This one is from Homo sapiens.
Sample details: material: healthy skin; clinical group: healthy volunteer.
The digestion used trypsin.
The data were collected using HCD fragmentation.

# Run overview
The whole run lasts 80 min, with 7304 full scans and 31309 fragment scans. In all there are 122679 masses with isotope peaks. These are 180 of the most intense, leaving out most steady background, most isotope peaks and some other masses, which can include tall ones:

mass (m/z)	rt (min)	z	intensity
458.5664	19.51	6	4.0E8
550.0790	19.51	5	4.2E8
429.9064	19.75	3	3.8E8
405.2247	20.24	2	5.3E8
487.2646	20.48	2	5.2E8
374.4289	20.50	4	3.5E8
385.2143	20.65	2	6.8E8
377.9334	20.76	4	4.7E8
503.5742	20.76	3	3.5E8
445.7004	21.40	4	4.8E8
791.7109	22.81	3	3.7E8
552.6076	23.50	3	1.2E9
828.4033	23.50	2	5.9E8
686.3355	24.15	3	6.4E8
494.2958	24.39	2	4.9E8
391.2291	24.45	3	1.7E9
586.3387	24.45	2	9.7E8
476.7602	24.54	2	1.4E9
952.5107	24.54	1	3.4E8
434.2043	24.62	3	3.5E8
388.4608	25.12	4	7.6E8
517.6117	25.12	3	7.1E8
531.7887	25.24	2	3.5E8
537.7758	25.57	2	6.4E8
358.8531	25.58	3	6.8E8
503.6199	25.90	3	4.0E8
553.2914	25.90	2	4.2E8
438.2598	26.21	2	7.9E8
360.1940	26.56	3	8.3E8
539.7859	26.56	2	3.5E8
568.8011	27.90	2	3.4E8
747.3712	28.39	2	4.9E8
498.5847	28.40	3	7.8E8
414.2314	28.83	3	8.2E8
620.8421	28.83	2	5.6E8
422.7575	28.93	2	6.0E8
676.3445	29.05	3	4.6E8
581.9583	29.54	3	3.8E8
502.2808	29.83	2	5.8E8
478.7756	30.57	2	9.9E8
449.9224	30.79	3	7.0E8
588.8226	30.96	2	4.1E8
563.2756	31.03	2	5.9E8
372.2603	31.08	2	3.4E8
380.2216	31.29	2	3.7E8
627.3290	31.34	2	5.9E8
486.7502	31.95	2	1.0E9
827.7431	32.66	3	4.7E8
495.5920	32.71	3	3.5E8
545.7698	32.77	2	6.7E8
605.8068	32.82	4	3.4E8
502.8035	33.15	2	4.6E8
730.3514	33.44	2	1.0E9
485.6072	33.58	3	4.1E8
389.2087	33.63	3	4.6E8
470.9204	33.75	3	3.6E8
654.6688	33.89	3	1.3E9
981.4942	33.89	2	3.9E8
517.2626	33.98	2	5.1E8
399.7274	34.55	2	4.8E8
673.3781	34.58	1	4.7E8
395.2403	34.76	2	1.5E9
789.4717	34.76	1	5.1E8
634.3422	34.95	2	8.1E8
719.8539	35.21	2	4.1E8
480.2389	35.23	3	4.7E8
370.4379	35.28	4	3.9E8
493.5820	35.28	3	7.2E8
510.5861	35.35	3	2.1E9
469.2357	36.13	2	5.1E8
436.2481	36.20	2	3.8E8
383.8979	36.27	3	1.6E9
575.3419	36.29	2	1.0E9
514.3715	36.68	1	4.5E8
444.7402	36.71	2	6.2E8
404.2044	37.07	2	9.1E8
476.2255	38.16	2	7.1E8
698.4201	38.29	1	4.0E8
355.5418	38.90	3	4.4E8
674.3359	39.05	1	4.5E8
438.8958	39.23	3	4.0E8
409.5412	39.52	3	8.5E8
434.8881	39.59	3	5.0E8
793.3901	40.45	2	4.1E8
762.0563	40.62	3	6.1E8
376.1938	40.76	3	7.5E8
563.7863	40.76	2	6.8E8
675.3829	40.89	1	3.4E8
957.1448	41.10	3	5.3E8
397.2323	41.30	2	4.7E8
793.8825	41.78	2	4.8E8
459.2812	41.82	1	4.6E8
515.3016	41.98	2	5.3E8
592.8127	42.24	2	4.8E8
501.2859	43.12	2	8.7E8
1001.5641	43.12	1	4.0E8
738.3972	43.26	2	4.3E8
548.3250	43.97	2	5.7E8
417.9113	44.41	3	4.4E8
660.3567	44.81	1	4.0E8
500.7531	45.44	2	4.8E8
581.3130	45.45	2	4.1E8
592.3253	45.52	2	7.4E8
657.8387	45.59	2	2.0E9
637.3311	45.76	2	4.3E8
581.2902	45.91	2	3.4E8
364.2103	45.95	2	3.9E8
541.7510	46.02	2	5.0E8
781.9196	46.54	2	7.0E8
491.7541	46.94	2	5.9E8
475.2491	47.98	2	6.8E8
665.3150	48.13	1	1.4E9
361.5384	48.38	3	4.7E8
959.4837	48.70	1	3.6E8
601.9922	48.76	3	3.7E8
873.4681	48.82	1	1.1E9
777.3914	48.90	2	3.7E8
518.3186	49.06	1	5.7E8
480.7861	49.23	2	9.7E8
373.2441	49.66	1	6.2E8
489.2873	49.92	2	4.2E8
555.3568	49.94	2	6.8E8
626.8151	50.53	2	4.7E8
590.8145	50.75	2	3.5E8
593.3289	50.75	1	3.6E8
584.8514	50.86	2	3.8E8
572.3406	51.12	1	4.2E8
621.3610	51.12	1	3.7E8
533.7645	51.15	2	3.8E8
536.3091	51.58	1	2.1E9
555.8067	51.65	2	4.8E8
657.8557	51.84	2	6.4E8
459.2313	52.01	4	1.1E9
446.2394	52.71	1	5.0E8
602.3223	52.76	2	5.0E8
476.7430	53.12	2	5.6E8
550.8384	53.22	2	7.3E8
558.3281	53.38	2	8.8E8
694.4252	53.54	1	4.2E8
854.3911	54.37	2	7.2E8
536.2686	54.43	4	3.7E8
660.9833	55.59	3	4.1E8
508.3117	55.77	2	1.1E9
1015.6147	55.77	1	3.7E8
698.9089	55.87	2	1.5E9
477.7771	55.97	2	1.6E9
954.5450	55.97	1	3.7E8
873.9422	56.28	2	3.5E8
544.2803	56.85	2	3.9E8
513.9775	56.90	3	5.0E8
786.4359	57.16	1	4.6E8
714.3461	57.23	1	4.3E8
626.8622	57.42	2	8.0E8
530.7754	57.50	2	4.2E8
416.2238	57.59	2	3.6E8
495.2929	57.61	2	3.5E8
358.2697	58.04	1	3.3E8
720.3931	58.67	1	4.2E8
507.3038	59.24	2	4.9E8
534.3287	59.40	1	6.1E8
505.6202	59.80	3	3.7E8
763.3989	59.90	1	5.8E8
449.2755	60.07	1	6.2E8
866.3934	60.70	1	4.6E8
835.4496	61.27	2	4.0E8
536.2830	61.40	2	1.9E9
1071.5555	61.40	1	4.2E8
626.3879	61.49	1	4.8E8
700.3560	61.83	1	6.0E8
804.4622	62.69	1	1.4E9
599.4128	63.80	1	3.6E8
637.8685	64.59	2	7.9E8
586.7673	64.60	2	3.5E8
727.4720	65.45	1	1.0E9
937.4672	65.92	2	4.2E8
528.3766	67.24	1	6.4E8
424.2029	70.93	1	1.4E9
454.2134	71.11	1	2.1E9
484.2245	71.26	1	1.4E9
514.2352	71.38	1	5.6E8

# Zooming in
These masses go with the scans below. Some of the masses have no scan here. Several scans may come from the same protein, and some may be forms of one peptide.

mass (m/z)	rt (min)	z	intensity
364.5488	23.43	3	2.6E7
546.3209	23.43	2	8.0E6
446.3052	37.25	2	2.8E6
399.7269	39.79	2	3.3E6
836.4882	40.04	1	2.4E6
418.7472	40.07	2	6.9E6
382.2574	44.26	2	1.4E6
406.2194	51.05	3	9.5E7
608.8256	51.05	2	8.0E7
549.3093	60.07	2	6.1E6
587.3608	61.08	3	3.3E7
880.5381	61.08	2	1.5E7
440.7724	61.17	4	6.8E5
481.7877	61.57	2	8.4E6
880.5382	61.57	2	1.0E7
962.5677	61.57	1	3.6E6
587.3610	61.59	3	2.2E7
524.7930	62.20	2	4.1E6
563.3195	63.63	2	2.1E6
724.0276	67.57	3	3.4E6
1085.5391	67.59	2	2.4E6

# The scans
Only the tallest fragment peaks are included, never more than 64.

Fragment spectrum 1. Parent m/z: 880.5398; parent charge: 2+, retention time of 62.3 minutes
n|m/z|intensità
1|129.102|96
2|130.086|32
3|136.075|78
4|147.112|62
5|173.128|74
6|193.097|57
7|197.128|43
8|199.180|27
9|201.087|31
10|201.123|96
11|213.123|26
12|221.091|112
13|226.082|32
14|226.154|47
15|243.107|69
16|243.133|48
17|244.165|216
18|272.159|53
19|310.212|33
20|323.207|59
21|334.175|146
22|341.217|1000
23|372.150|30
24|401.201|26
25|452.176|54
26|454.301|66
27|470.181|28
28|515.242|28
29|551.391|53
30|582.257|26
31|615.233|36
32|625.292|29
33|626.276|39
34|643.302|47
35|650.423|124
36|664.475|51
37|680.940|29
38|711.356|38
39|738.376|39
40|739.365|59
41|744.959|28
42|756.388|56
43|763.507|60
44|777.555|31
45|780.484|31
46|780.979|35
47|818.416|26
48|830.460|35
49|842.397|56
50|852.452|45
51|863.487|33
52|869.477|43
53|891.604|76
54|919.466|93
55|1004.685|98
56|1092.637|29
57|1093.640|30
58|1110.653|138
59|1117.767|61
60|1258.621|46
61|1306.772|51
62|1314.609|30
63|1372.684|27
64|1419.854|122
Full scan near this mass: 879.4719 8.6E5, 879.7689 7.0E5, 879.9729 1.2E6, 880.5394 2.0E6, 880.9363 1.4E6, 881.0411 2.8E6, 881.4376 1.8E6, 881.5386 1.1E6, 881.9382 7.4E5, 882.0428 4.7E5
Candidates:
#1 SLAENQLLKLPVLPPK - 0.99
What each peak is:
y3: 341.217
y2: 244.165
b10: 1110.653
y6: 650.423
b13: 1419.854
y9: 1004.685
y1-H2O: 129.102
b2: 201.123
y8: 891.604
a2: 173.128
internal-NQ: 243.107
y4: 454.301
y1: 147.112
y10: 1117.767
y7: 763.507
y3-H2O: 323.207
b7-NH3: 739.365
b7: 756.388
b3: 272.159
b12: 1306.772
y2-H2O: 226.154
b6: 643.302
b8-NH3: 852.452
b8: 869.477
internal-PV: 197.128
b7-H2O: 738.376
b6-NH3: 626.276
internal-LPV: 310.212
y1-NH3: 130.086
internal-AE: 201.087
y14++: 780.484
b10-H2O iso1: 1093.640
internal-ENQ: 372.150
b6-H2O: 625.292
b10-H2O: 1092.637
y13++: 744.959
b5: 515.242
b4: 401.201

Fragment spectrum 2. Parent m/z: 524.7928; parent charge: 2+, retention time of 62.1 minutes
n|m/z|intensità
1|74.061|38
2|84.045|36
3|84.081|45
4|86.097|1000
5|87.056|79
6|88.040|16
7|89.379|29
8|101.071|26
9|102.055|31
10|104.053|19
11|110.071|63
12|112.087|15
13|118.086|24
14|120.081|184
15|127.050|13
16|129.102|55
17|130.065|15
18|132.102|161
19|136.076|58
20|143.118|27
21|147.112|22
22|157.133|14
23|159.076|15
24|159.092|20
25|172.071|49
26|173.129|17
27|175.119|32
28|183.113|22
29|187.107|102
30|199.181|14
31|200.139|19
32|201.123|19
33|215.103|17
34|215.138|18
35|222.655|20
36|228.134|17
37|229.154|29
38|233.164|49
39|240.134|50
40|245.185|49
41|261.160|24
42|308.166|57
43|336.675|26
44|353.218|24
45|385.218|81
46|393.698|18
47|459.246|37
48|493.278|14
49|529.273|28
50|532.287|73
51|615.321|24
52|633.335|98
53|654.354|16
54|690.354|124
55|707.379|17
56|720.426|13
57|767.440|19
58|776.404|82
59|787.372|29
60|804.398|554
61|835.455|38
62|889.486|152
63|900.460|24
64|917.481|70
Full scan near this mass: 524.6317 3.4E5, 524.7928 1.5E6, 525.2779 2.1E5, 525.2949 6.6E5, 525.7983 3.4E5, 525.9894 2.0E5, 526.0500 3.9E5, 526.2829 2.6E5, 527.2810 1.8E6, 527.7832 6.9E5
Candidates:
#1 RLDFTGNLI - 0.99
What each peak is:
L/I immonium: 86.097
b7: 804.398
F immonium: 120.081
y1: 132.102
a8: 889.486
b6: 690.354
b5: 633.335
a7: 776.404
b3: 385.218
N immonium: 87.056
b4: 532.287
b8: 917.481
b5-H2O++: 308.166
internal-GN: 172.071
y2: 245.185
T immonium: 74.061
b8++: 459.246
b7-NH3: 787.372
b6-H2O++: 336.675
b5-H2O: 615.321
b8-NH3: 900.460
internal-NL-CO: 200.139
b7-H2O++: 393.698
internal-NL: 228.134
D immonium: 88.040
internal-TG: 159.076
R-NH3 immonium: 112.087

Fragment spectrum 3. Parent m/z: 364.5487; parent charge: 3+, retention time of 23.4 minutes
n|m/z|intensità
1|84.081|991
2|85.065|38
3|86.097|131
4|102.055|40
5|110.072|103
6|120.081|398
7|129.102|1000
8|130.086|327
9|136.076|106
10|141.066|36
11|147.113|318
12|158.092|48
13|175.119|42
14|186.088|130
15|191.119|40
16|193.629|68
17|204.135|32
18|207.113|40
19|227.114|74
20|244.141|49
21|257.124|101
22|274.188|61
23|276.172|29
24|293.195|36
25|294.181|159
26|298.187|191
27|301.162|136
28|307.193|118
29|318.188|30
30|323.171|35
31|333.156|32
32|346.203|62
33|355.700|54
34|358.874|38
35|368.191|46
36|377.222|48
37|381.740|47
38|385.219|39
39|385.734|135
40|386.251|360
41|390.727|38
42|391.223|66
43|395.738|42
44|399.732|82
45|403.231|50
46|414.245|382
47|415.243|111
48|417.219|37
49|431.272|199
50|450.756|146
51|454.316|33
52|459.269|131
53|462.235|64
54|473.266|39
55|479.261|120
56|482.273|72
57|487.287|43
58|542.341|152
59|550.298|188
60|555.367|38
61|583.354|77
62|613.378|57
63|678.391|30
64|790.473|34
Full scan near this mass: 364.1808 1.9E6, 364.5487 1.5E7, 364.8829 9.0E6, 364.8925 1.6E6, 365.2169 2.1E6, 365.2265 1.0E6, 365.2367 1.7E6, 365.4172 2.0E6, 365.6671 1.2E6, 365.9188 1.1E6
Candidates:
#1 SRGIKANAFK - 0.99
What each peak is:
y1-H2O: 129.102
K-NH3 immonium: 84.081
F immonium: 120.081
b4: 414.245
a4: 386.251
y1-NH3: 130.086
y1: 147.113
b6-H2O++: 298.187
y5: 550.298
y2: 294.181
b5: 542.341
b3: 301.162
L/I immonium: 86.097
internal-AN: 186.088
y4: 479.261
b6++: 307.193
internal-ANA: 257.124
b8++: 399.732
b2-NH3: 227.114
b8-NH3++: 391.223
y4-NH3: 462.235
b6: 613.378
b7-NH3++: 355.700
b2: 244.141
internal-AN-CO: 158.092
b9++: 473.266
internal-KANA: 385.219
precursor-NH3+++: 358.874
b8-H2O++: 390.727
internal-NAF: 333.156
y6: 678.391
y2-H2O: 276.172

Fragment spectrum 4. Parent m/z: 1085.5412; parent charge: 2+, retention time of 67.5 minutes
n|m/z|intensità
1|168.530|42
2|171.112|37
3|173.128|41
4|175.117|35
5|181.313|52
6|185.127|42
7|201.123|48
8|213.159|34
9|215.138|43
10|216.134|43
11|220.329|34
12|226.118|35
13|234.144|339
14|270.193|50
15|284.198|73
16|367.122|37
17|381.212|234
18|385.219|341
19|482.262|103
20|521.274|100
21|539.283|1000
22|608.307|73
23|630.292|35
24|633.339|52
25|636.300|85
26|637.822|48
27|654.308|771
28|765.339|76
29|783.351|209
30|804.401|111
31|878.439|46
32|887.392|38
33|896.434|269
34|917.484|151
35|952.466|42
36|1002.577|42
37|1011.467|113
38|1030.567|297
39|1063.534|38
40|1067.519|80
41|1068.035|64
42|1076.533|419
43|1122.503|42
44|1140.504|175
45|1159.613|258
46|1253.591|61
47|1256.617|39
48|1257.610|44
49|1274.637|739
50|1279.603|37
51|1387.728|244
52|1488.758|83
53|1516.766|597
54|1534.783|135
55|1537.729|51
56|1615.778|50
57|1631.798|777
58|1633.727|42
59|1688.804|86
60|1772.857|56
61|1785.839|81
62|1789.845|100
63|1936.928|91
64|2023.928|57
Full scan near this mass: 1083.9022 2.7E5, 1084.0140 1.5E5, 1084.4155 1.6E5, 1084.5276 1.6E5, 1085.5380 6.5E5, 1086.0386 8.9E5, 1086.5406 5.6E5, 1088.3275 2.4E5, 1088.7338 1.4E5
Against scan 2, the neutral mass is about 1121.50 Da heavier. Shared peaks include that scan's b3, b5, b7 and b8. Moved by the same mass: scan 2's y1 to 1253.591 (y11 here).
Candidates:
#1 RLDFTGNLIEDIEDGTFSK - 0.99
What each peak is:
y5: 539.283
b14: 1631.798
y6: 654.308
b11: 1274.637
b13: 1516.766
precursor-H2O++: 1076.533
b3: 385.219
y2: 234.144
b9: 1030.567
y8: 896.434
b10: 1159.613
b12: 1387.728
y3: 381.212
y7: 783.351
y10: 1140.504
b8: 917.484
y9: 1011.467
b7: 804.401
y4: 482.262
y5-H2O: 521.274
b16: 1789.845
b17: 1936.928
b15: 1688.804
y6-H2O: 636.300
y16: 1785.839
y7-H2O: 765.339
y11: 1253.591
b5: 633.339
y14: 1537.729
b2: 270.193
b11++: 637.822
b11-NH3: 1257.610
y2-H2O: 216.134
a9: 1002.577
y10-H2O: 1122.503
b11-H2O: 1256.617

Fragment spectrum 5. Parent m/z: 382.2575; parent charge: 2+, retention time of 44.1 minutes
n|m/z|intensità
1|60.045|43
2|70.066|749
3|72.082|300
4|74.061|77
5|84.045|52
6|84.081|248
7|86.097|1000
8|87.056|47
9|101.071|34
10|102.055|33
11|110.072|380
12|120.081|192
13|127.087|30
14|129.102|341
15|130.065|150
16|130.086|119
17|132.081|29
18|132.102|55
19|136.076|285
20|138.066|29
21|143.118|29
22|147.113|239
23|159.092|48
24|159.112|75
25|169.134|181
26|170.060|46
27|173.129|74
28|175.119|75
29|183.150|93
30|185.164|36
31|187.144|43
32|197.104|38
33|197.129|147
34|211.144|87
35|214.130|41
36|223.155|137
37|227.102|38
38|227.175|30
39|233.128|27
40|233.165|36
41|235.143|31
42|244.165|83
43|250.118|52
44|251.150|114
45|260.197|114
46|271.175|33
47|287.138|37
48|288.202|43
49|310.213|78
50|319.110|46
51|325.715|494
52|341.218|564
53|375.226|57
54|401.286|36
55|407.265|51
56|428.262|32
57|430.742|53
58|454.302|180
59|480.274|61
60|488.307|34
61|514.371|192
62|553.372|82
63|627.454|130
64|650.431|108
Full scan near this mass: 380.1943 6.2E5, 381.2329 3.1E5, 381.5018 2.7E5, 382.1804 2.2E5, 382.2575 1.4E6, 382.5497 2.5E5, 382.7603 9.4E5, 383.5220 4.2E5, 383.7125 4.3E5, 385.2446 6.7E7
Relative to scan 1, this peptide measures about 996.56 Da lighter. Recurring here: that scan's y1, y2, y3 and y4. Shifted by that mass: that scan's b12 to 310.213 (b3 here).
Candidates:
#1 LPVLPPK - 0.99
What each peak is:
L/I immonium: 86.097
P immonium: 70.066
y3: 341.218
y6++: 325.715
y1-H2O: 129.102
V immonium: 72.082
K-NH3 immonium: 84.081
y1: 147.113
internal-PV-CO: 169.134
y4: 454.302
internal-PV: 197.129
y1-NH3: 130.086
a2: 183.150
b2: 211.144
y2: 244.165
y5: 553.372
b3: 310.213
internal-PVLP: 407.265

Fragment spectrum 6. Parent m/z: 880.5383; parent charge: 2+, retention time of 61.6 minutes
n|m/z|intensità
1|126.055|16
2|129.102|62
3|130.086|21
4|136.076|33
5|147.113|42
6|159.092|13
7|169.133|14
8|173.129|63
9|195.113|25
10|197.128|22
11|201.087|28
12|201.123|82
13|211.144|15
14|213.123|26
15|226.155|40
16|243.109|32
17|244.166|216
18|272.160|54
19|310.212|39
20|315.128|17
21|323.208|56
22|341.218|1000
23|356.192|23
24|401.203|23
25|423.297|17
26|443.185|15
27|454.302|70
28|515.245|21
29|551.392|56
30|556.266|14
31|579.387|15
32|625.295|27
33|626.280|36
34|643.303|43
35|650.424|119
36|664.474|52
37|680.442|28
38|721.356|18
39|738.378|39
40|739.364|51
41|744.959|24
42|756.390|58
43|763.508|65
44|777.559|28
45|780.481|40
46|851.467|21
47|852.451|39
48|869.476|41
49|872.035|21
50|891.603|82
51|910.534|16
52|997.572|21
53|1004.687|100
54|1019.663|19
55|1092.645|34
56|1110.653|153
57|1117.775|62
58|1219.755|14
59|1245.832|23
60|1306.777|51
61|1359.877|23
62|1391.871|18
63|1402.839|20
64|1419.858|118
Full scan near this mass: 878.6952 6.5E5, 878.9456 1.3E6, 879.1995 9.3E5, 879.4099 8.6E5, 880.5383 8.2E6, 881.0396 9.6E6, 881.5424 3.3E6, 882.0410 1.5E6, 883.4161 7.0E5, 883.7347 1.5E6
Same precursor as scan 1. The peaks in common include scan 1's y4, y6, y7, y8, y9, y10, y13++ and y14++.
Candidates:
#1 SLAENQLLKLPVLPPK - 0.99
What each peak is:
y3: 341.218
y2: 244.166
b10: 1110.653
y6: 650.424
b13: 1419.858
y9: 1004.687
b2: 201.123
y8: 891.603
y4: 454.302
y7: 763.508
a2: 173.129
y1-H2O: 129.102
y10: 1117.775
b7: 756.390
y3-H2O: 323.208
b3: 272.160
b12: 1306.777
b7-NH3: 739.364
b6: 643.303
y1: 147.113
b8: 869.476
y14++: 780.481
y2-H2O: 226.155
b8-NH3: 852.451
b7-H2O: 738.378
internal-LPV: 310.212
b6-NH3: 626.280
b10-H2O: 1092.645
internal-NQ: 243.109
internal-AE: 201.087
y12++: 680.442
b6-H2O: 625.295
internal-PP: 195.113
y13++: 744.959
b4: 401.203
y11: 1245.832
internal-NQL: 356.192
y12: 1359.877
internal-PV: 197.128
b8-H2O: 851.467
b9: 997.572
y1-NH3: 130.086
b5: 515.245
b13-NH3: 1402.839
a13: 1391.871
internal-AEN: 315.128
internal-LPVL: 423.297
internal-LP: 211.144
internal-AENQ: 443.185
internal-PV-CO: 169.133

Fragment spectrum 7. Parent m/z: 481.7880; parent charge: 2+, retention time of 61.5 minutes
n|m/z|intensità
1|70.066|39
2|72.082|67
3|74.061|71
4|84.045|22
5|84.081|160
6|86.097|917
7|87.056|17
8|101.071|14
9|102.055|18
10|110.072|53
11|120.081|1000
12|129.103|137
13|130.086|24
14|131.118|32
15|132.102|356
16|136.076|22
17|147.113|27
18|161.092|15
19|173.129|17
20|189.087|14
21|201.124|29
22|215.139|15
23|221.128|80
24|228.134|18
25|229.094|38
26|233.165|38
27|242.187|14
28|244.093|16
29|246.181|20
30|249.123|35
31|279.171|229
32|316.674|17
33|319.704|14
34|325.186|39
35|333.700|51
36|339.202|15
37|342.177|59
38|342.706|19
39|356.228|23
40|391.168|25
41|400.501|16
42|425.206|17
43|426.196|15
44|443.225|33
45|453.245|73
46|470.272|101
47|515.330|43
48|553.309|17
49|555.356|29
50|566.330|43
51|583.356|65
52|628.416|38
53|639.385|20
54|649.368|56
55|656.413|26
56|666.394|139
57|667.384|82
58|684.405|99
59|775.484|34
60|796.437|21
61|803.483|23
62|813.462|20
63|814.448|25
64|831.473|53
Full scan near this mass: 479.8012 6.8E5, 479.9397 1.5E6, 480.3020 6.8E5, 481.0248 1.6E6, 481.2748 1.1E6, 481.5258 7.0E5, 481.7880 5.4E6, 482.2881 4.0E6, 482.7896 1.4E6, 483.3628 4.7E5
Candidates:
#1 KLNNLTFL - 0.99
What each peak is:
F immonium: 120.081
L/I immonium: 86.097
y1: 132.102
y2: 279.171
K-NH3 immonium: 84.081
b6-H2O: 666.394
b4: 470.272
b6: 684.405
b6-NH3: 667.384
internal-TF-CO: 221.128
b4-NH3: 453.245
T immonium: 74.061
b5: 583.356
internal-LNN: 342.177
b7: 831.473
b6-H2O++: 333.700
b5-NH3: 566.330
internal-NN: 229.094
internal-TF: 249.123
internal-NNLT: 443.225
a6: 656.413
b7-NH3: 814.448
b3: 356.228
a7: 803.483
b7-H2O: 813.462
b6++: 342.706
internal-LN: 228.134
N immonium: 87.056
internal-LT: 215.139
b3-NH3: 339.202
b2: 242.187

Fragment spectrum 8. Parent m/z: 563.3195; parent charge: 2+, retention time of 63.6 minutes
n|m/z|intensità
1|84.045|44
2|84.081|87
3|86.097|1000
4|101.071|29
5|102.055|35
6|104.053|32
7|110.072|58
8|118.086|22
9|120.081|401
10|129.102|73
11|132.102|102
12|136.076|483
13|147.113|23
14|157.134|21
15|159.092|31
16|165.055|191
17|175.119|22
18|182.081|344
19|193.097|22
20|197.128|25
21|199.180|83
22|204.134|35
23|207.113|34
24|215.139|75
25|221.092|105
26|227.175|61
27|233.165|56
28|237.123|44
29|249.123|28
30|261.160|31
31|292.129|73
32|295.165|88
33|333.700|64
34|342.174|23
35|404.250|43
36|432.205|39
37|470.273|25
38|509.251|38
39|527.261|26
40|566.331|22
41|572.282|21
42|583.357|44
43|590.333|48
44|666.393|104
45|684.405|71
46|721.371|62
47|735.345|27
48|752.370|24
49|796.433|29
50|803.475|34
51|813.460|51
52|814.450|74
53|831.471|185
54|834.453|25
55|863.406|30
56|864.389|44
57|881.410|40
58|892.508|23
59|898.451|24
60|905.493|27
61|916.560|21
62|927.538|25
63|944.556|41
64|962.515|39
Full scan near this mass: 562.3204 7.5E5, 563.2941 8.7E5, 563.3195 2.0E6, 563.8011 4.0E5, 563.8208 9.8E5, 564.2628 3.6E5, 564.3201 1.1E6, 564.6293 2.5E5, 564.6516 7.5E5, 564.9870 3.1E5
Relative to scan 7, the neutral mass is about 163.06 Da heavier. Shared peaks include scan 7's b4, b5, b6 and b7. Shifted by that mass: scan 7's y1 to 295.165 (y2 here).
Candidates:
#1 KLNNLTFLY - 0.99
What each peak is:
L/I immonium: 86.097
Y immonium: 136.076
F immonium: 120.081
y1: 182.081
b7: 831.471
b6-H2O: 666.393
y2: 295.165
K-NH3 immonium: 84.081
internal-LT: 215.139
b7-NH3: 814.450
b6: 684.405
b6-H2O++: 333.700
internal-FL-CO: 233.165
b7-H2O: 813.460
b5: 583.357
b8: 944.556
a7: 803.475
internal-FL: 261.160
internal-TF: 249.123
b8-NH3: 927.538
internal-LT-H2O: 197.128
b4: 470.273
b5-NH3: 566.331
a8: 916.560

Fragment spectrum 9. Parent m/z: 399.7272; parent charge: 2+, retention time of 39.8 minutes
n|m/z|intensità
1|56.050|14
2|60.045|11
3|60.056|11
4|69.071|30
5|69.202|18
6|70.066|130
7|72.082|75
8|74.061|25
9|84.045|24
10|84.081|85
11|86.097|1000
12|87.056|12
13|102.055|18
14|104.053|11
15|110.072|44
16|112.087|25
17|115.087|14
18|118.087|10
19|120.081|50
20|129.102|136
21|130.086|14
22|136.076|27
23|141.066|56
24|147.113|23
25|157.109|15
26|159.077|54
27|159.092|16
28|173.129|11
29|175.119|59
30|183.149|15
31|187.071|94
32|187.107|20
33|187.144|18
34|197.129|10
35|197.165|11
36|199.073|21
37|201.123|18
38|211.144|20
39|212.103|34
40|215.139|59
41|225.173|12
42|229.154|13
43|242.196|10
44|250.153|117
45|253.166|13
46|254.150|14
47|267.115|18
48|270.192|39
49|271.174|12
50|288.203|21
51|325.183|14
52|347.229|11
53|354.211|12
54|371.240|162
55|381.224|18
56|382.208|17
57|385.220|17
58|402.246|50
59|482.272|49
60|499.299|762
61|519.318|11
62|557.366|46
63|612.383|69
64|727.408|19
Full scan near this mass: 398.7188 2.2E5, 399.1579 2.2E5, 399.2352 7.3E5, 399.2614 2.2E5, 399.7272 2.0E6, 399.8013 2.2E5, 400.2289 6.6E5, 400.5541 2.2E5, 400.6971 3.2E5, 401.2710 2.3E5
Candidates:
#1 ADIPNLR - 0.99
What each peak is:
L/I immonium: 86.097
y4: 499.299
P immonium: 70.066
y4++: 250.153
b2: 187.071
y5: 612.383
y1: 175.119
a2: 159.077
y3: 402.246
y4-NH3: 482.272
y2-H2O: 270.192
internal-PN: 212.103
R-NH3 immonium: 112.087
y2: 288.203
internal-IP: 211.144
y6: 727.408
y3-NH3: 385.220
internal-IP-CO: 183.149
y1-H2O: 157.109
y2-NH3: 271.174
N immonium: 87.056

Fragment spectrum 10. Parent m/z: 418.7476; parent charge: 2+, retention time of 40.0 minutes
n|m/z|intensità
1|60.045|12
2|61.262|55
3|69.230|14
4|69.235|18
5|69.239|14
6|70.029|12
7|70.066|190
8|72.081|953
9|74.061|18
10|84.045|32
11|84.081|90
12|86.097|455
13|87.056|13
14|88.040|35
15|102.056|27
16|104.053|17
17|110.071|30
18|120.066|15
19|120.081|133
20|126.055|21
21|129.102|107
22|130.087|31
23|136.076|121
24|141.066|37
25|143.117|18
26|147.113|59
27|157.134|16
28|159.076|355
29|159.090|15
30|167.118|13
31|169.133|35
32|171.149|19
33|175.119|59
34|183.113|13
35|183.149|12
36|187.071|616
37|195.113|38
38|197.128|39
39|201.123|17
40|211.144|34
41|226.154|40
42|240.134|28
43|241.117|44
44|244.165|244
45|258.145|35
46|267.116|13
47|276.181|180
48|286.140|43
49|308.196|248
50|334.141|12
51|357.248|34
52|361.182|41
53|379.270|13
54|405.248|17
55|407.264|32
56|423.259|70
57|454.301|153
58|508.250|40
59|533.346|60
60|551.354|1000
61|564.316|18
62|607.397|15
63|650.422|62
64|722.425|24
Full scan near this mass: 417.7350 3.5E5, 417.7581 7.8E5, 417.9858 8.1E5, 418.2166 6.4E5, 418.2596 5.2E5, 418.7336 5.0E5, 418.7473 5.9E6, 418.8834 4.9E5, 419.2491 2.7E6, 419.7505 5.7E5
Candidates:
#1 DAVPPLPK - 0.99
What each peak is:
y5: 551.354
V immonium: 72.081
b2: 187.071
L/I immonium: 86.097
a2: 159.076
internal-PPL: 308.196
y2: 244.165
P immonium: 70.066
y5++: 276.181
y4: 454.301
y1-H2O: 129.102
K-NH3 immonium: 84.081
y6: 650.422
y1: 147.113
b3: 286.140
y2-H2O: 226.154
internal-VP: 197.128
internal-PP: 195.113
a3: 258.145
a1: 88.040
internal-VP-CO: 169.133
y3: 357.248
internal-PL: 211.144
internal-VPPL: 407.264
y1-NH3: 130.087
internal-PPLP: 405.248
internal-PP-CO: 167.118
internal-PL-CO: 183.149

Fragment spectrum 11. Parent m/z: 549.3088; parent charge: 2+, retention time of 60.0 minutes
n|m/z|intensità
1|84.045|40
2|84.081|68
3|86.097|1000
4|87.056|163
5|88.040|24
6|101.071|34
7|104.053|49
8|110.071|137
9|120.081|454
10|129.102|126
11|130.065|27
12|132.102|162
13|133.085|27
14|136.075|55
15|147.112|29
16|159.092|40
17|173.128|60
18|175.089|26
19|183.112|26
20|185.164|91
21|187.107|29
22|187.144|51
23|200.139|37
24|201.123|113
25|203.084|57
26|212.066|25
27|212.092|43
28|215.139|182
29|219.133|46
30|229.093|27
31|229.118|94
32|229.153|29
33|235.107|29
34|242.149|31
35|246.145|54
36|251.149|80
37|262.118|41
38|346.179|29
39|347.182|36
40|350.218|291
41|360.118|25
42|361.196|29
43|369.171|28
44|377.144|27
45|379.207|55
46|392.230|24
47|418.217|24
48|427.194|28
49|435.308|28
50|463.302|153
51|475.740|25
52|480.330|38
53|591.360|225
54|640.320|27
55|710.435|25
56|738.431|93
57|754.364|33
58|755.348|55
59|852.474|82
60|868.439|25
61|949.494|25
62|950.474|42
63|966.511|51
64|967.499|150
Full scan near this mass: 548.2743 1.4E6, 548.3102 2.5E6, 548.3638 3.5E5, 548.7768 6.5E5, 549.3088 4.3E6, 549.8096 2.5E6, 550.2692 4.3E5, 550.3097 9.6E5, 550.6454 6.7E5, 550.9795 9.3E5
Candidates:
#1 VIHLQFNNI - 0.99
What each peak is:
L/I immonium: 86.097
F immonium: 120.081
b3: 350.218
b5: 591.360
N immonium: 87.056
y1: 132.102
b4: 463.302
H immonium: 110.071
y2-NH3: 229.118
b6: 738.431
a2: 185.164
b7: 852.474
internal-IH: 251.149
internal-HLQ: 379.207
y2: 246.145
b8: 966.511
internal-FN: 262.118
Q-NH3 immonium: 84.045
Q immonium: 101.071
internal-LQ: 242.149
a4: 435.308
internal-NN: 229.093
a6: 710.435
b8-NH3: 949.494

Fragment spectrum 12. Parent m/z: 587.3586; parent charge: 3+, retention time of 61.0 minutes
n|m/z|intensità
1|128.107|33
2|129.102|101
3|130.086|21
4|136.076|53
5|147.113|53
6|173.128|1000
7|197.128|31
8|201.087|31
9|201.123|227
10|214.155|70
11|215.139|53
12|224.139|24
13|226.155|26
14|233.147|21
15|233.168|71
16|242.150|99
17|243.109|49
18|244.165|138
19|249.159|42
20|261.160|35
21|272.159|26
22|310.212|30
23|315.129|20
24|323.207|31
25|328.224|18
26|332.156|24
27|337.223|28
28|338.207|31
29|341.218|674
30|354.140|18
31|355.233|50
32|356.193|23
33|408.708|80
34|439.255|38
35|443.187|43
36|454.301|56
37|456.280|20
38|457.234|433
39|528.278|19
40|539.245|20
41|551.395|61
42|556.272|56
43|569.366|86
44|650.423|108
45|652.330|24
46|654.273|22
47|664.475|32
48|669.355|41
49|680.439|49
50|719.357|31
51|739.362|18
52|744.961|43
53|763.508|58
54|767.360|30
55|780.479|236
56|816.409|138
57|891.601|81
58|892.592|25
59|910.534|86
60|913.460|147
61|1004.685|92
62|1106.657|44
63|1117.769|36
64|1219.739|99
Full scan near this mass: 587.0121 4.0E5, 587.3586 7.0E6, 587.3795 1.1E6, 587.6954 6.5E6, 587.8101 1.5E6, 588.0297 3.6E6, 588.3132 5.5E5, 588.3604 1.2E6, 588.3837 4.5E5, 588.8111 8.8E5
The same neutral mass as scan 6, in a different charge state. Shared peaks include scan 6's y6, y7, y8, y9, y10, y12++, y13++ and y14++.
Candidates:
#1 SLAENQLLKLPVLPPK - 0.99
What each peak is:
a2: 173.128
y3: 341.218
y14++: 780.479
b2: 201.123
y2: 244.165
y6: 650.423
y1-H2O: 129.102
internal-QL: 242.150
y9: 1004.685
y8: 891.601
internal-QL-CO: 214.155
y7: 763.508
y4: 454.301
y1: 147.113
internal-QLL: 355.233
internal-NQ: 243.109
y12++: 680.439
y13++: 744.961
internal-AENQ: 443.187
y10: 1117.769
internal-PV: 197.128
y3-H2O: 323.207
internal-AE: 201.087
internal-LPV: 310.212
b3: 272.159
y2-H2O: 226.155
internal-NQL: 356.193
y1-NH3: 130.086
internal-AEN: 315.129
b7-NH3: 739.362

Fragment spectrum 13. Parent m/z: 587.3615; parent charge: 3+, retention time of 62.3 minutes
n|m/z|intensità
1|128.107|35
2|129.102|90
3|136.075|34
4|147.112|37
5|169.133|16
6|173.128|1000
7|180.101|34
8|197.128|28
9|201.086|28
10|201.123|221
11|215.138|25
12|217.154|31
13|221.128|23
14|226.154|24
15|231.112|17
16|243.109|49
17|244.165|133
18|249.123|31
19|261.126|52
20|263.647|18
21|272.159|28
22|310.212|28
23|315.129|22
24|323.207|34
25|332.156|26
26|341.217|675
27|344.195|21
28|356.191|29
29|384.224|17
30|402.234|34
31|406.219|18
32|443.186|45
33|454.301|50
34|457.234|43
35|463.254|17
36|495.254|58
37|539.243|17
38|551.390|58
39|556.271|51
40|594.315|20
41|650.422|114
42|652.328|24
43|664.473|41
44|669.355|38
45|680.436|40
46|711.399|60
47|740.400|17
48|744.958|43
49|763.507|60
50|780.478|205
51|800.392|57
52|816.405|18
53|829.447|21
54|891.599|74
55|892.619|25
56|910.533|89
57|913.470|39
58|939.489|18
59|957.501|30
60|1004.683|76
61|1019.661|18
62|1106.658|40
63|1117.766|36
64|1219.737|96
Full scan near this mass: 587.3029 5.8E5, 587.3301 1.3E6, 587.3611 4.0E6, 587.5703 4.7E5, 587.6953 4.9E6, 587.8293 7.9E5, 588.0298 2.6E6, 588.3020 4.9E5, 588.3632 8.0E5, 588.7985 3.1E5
Same neutral mass as scan 6, at another charge. Recurring here: scan 6's y6, y7, y8, y9, y10, y12++, y13++ and y14++.
Candidates:
#1 SLAENQLLKLPVLPPK - 0.99
What each peak is:
a2: 173.128
y3: 341.217
b2: 201.123
y14++: 780.478
y2: 244.165
y6: 650.422
y1-H2O: 129.102
y9: 1004.683
y8: 891.599
y7: 763.507
y4: 454.301
internal-NQ: 243.109
internal-AENQ: 443.186
y13++: 744.958
y12++: 680.436
y1: 147.112
y10: 1117.766
y3-H2O: 323.207
internal-NQL: 356.191
internal-LPV: 310.212
internal-PV: 197.128
b3: 272.159
internal-AE: 201.086
y2-H2O: 226.154
internal-AEN: 315.129
internal-PV-CO: 169.133

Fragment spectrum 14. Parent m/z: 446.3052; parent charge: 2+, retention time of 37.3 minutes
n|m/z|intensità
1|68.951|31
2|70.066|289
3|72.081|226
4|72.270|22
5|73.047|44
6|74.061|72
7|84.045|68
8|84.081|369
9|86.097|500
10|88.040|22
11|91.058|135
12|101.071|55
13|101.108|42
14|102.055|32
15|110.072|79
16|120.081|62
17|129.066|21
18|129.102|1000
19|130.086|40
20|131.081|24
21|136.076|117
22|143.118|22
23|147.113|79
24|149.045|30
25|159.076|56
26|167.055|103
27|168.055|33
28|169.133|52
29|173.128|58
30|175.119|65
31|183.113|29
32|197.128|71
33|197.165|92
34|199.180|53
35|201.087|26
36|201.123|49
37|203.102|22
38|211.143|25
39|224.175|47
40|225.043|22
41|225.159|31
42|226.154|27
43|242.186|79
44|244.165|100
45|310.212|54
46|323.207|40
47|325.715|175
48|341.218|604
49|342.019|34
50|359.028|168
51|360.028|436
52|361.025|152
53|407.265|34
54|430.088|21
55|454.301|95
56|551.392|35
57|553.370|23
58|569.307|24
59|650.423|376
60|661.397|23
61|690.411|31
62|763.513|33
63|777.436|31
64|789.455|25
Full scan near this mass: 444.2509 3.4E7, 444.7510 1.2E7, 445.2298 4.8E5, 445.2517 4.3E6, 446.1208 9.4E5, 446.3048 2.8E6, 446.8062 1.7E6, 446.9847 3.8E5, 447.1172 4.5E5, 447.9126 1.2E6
Against scan 5, this peptide measures about 128.10 Da heavier. Recurring here: that scan's y1, y2, y3, y4, y5 and y6++.
Candidates:
#1 KLPVLPPK - 0.99
What each peak is:
y1-H2O: 129.102
y3: 341.218
L/I immonium: 86.097
y6: 650.423
K-NH3 immonium: 84.081
P immonium: 70.066
V immonium: 72.081
y6++: 325.715
y2: 244.165
y4: 454.301
y1: 147.113
b2: 242.186
internal-PV: 197.128
internal-LPV: 310.212
internal-PV-CO: 169.133
b2-H2O: 224.175
a1: 101.108
y3-H2O: 323.207
y1-NH3: 130.086
b5: 551.392
internal-PVLP: 407.265
y7: 763.513
b2-NH3: 225.159
y2-H2O: 226.154
b4-NH3++: 211.143
y5: 553.370

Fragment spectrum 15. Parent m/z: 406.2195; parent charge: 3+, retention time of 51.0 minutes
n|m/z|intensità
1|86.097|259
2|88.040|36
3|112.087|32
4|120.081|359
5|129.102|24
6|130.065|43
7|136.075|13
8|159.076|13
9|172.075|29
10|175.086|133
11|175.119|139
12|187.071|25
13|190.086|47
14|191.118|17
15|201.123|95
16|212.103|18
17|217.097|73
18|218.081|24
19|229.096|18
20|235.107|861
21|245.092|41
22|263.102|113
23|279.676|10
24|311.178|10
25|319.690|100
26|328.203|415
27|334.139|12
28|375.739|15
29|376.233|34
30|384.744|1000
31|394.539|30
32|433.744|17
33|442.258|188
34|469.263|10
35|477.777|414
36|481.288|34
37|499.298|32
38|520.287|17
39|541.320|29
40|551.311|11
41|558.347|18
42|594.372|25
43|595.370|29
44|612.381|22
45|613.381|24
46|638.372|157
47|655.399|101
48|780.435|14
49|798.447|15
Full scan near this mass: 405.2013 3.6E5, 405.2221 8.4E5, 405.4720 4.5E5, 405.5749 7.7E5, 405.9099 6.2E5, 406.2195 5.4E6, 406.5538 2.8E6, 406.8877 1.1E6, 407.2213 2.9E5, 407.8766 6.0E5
Candidates:
#1 DFADIPNLRR - 0.99
What each peak is:
y6++: 384.744
a2: 235.107
y5++: 328.203
y8++: 477.777
F immonium: 120.081
L/I immonium: 86.097
y7++: 442.258
y5-NH3: 638.372
y1: 175.119
b2: 263.102
y5: 655.399
y5-NH3++: 319.690
b2-H2O: 245.092
a1: 88.040
internal-PNLR: 481.288
y6-NH3++: 376.233
R-NH3 immonium: 112.087
y4-NH3: 541.320
internal-AD: 187.071
internal-PN: 212.103
y4: 558.347
y7-NH3++: 433.744
internal-AD-CO: 159.076
b3: 334.139
y9++: 551.311
y8-NH3++: 469.263
y4++: 279.676

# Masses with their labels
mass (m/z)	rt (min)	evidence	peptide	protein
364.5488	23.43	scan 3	SRGIKANAFK	OGN
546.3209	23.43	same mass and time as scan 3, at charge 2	SRGIKANAFK	OGN
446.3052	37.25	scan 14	KLPVLPPK	OGN
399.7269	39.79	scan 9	ADIPNLR	OGN
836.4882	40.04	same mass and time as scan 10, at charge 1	DAVPPLPK	OGN
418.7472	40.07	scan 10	DAVPPLPK	OGN
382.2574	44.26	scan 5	LPVLPPK	OGN
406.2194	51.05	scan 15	DFADIPNLRR	OGN
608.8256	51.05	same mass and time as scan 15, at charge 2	DFADIPNLRR	OGN
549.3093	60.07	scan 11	VIHLQFNNI	OGN
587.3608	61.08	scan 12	SLAENQLLKLPVLPPK	OGN
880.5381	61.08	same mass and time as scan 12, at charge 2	SLAENQLLKLPVLPPK	OGN
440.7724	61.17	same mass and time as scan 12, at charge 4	SLAENQLLKLPVLPPK	OGN
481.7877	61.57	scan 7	KLNNLTFL	OGN
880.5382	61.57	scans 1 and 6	SLAENQLLKLPVLPPK	OGN
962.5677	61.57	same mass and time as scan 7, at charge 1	KLNNLTFL	OGN
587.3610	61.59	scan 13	SLAENQLLKLPVLPPK	OGN
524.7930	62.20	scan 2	RLDFTGNLI	OGN
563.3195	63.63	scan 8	KLNNLTFLY	OGN
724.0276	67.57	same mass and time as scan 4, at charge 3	RLDFTGNLIEDIEDGTFSK	OGN
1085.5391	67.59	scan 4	RLDFTGNLIEDIEDGTFSK	OGN

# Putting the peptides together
- Scans 1, 2, 3, 4, 5, 6, 7, 8, 9, 10, 11, 12, 13, 14 and 15: 12 peptides of Mimecan (OGN, P20774). These scans cover residues 112-119, 138-165, 173-188, 201-219 and 238-246 of its 298 residues.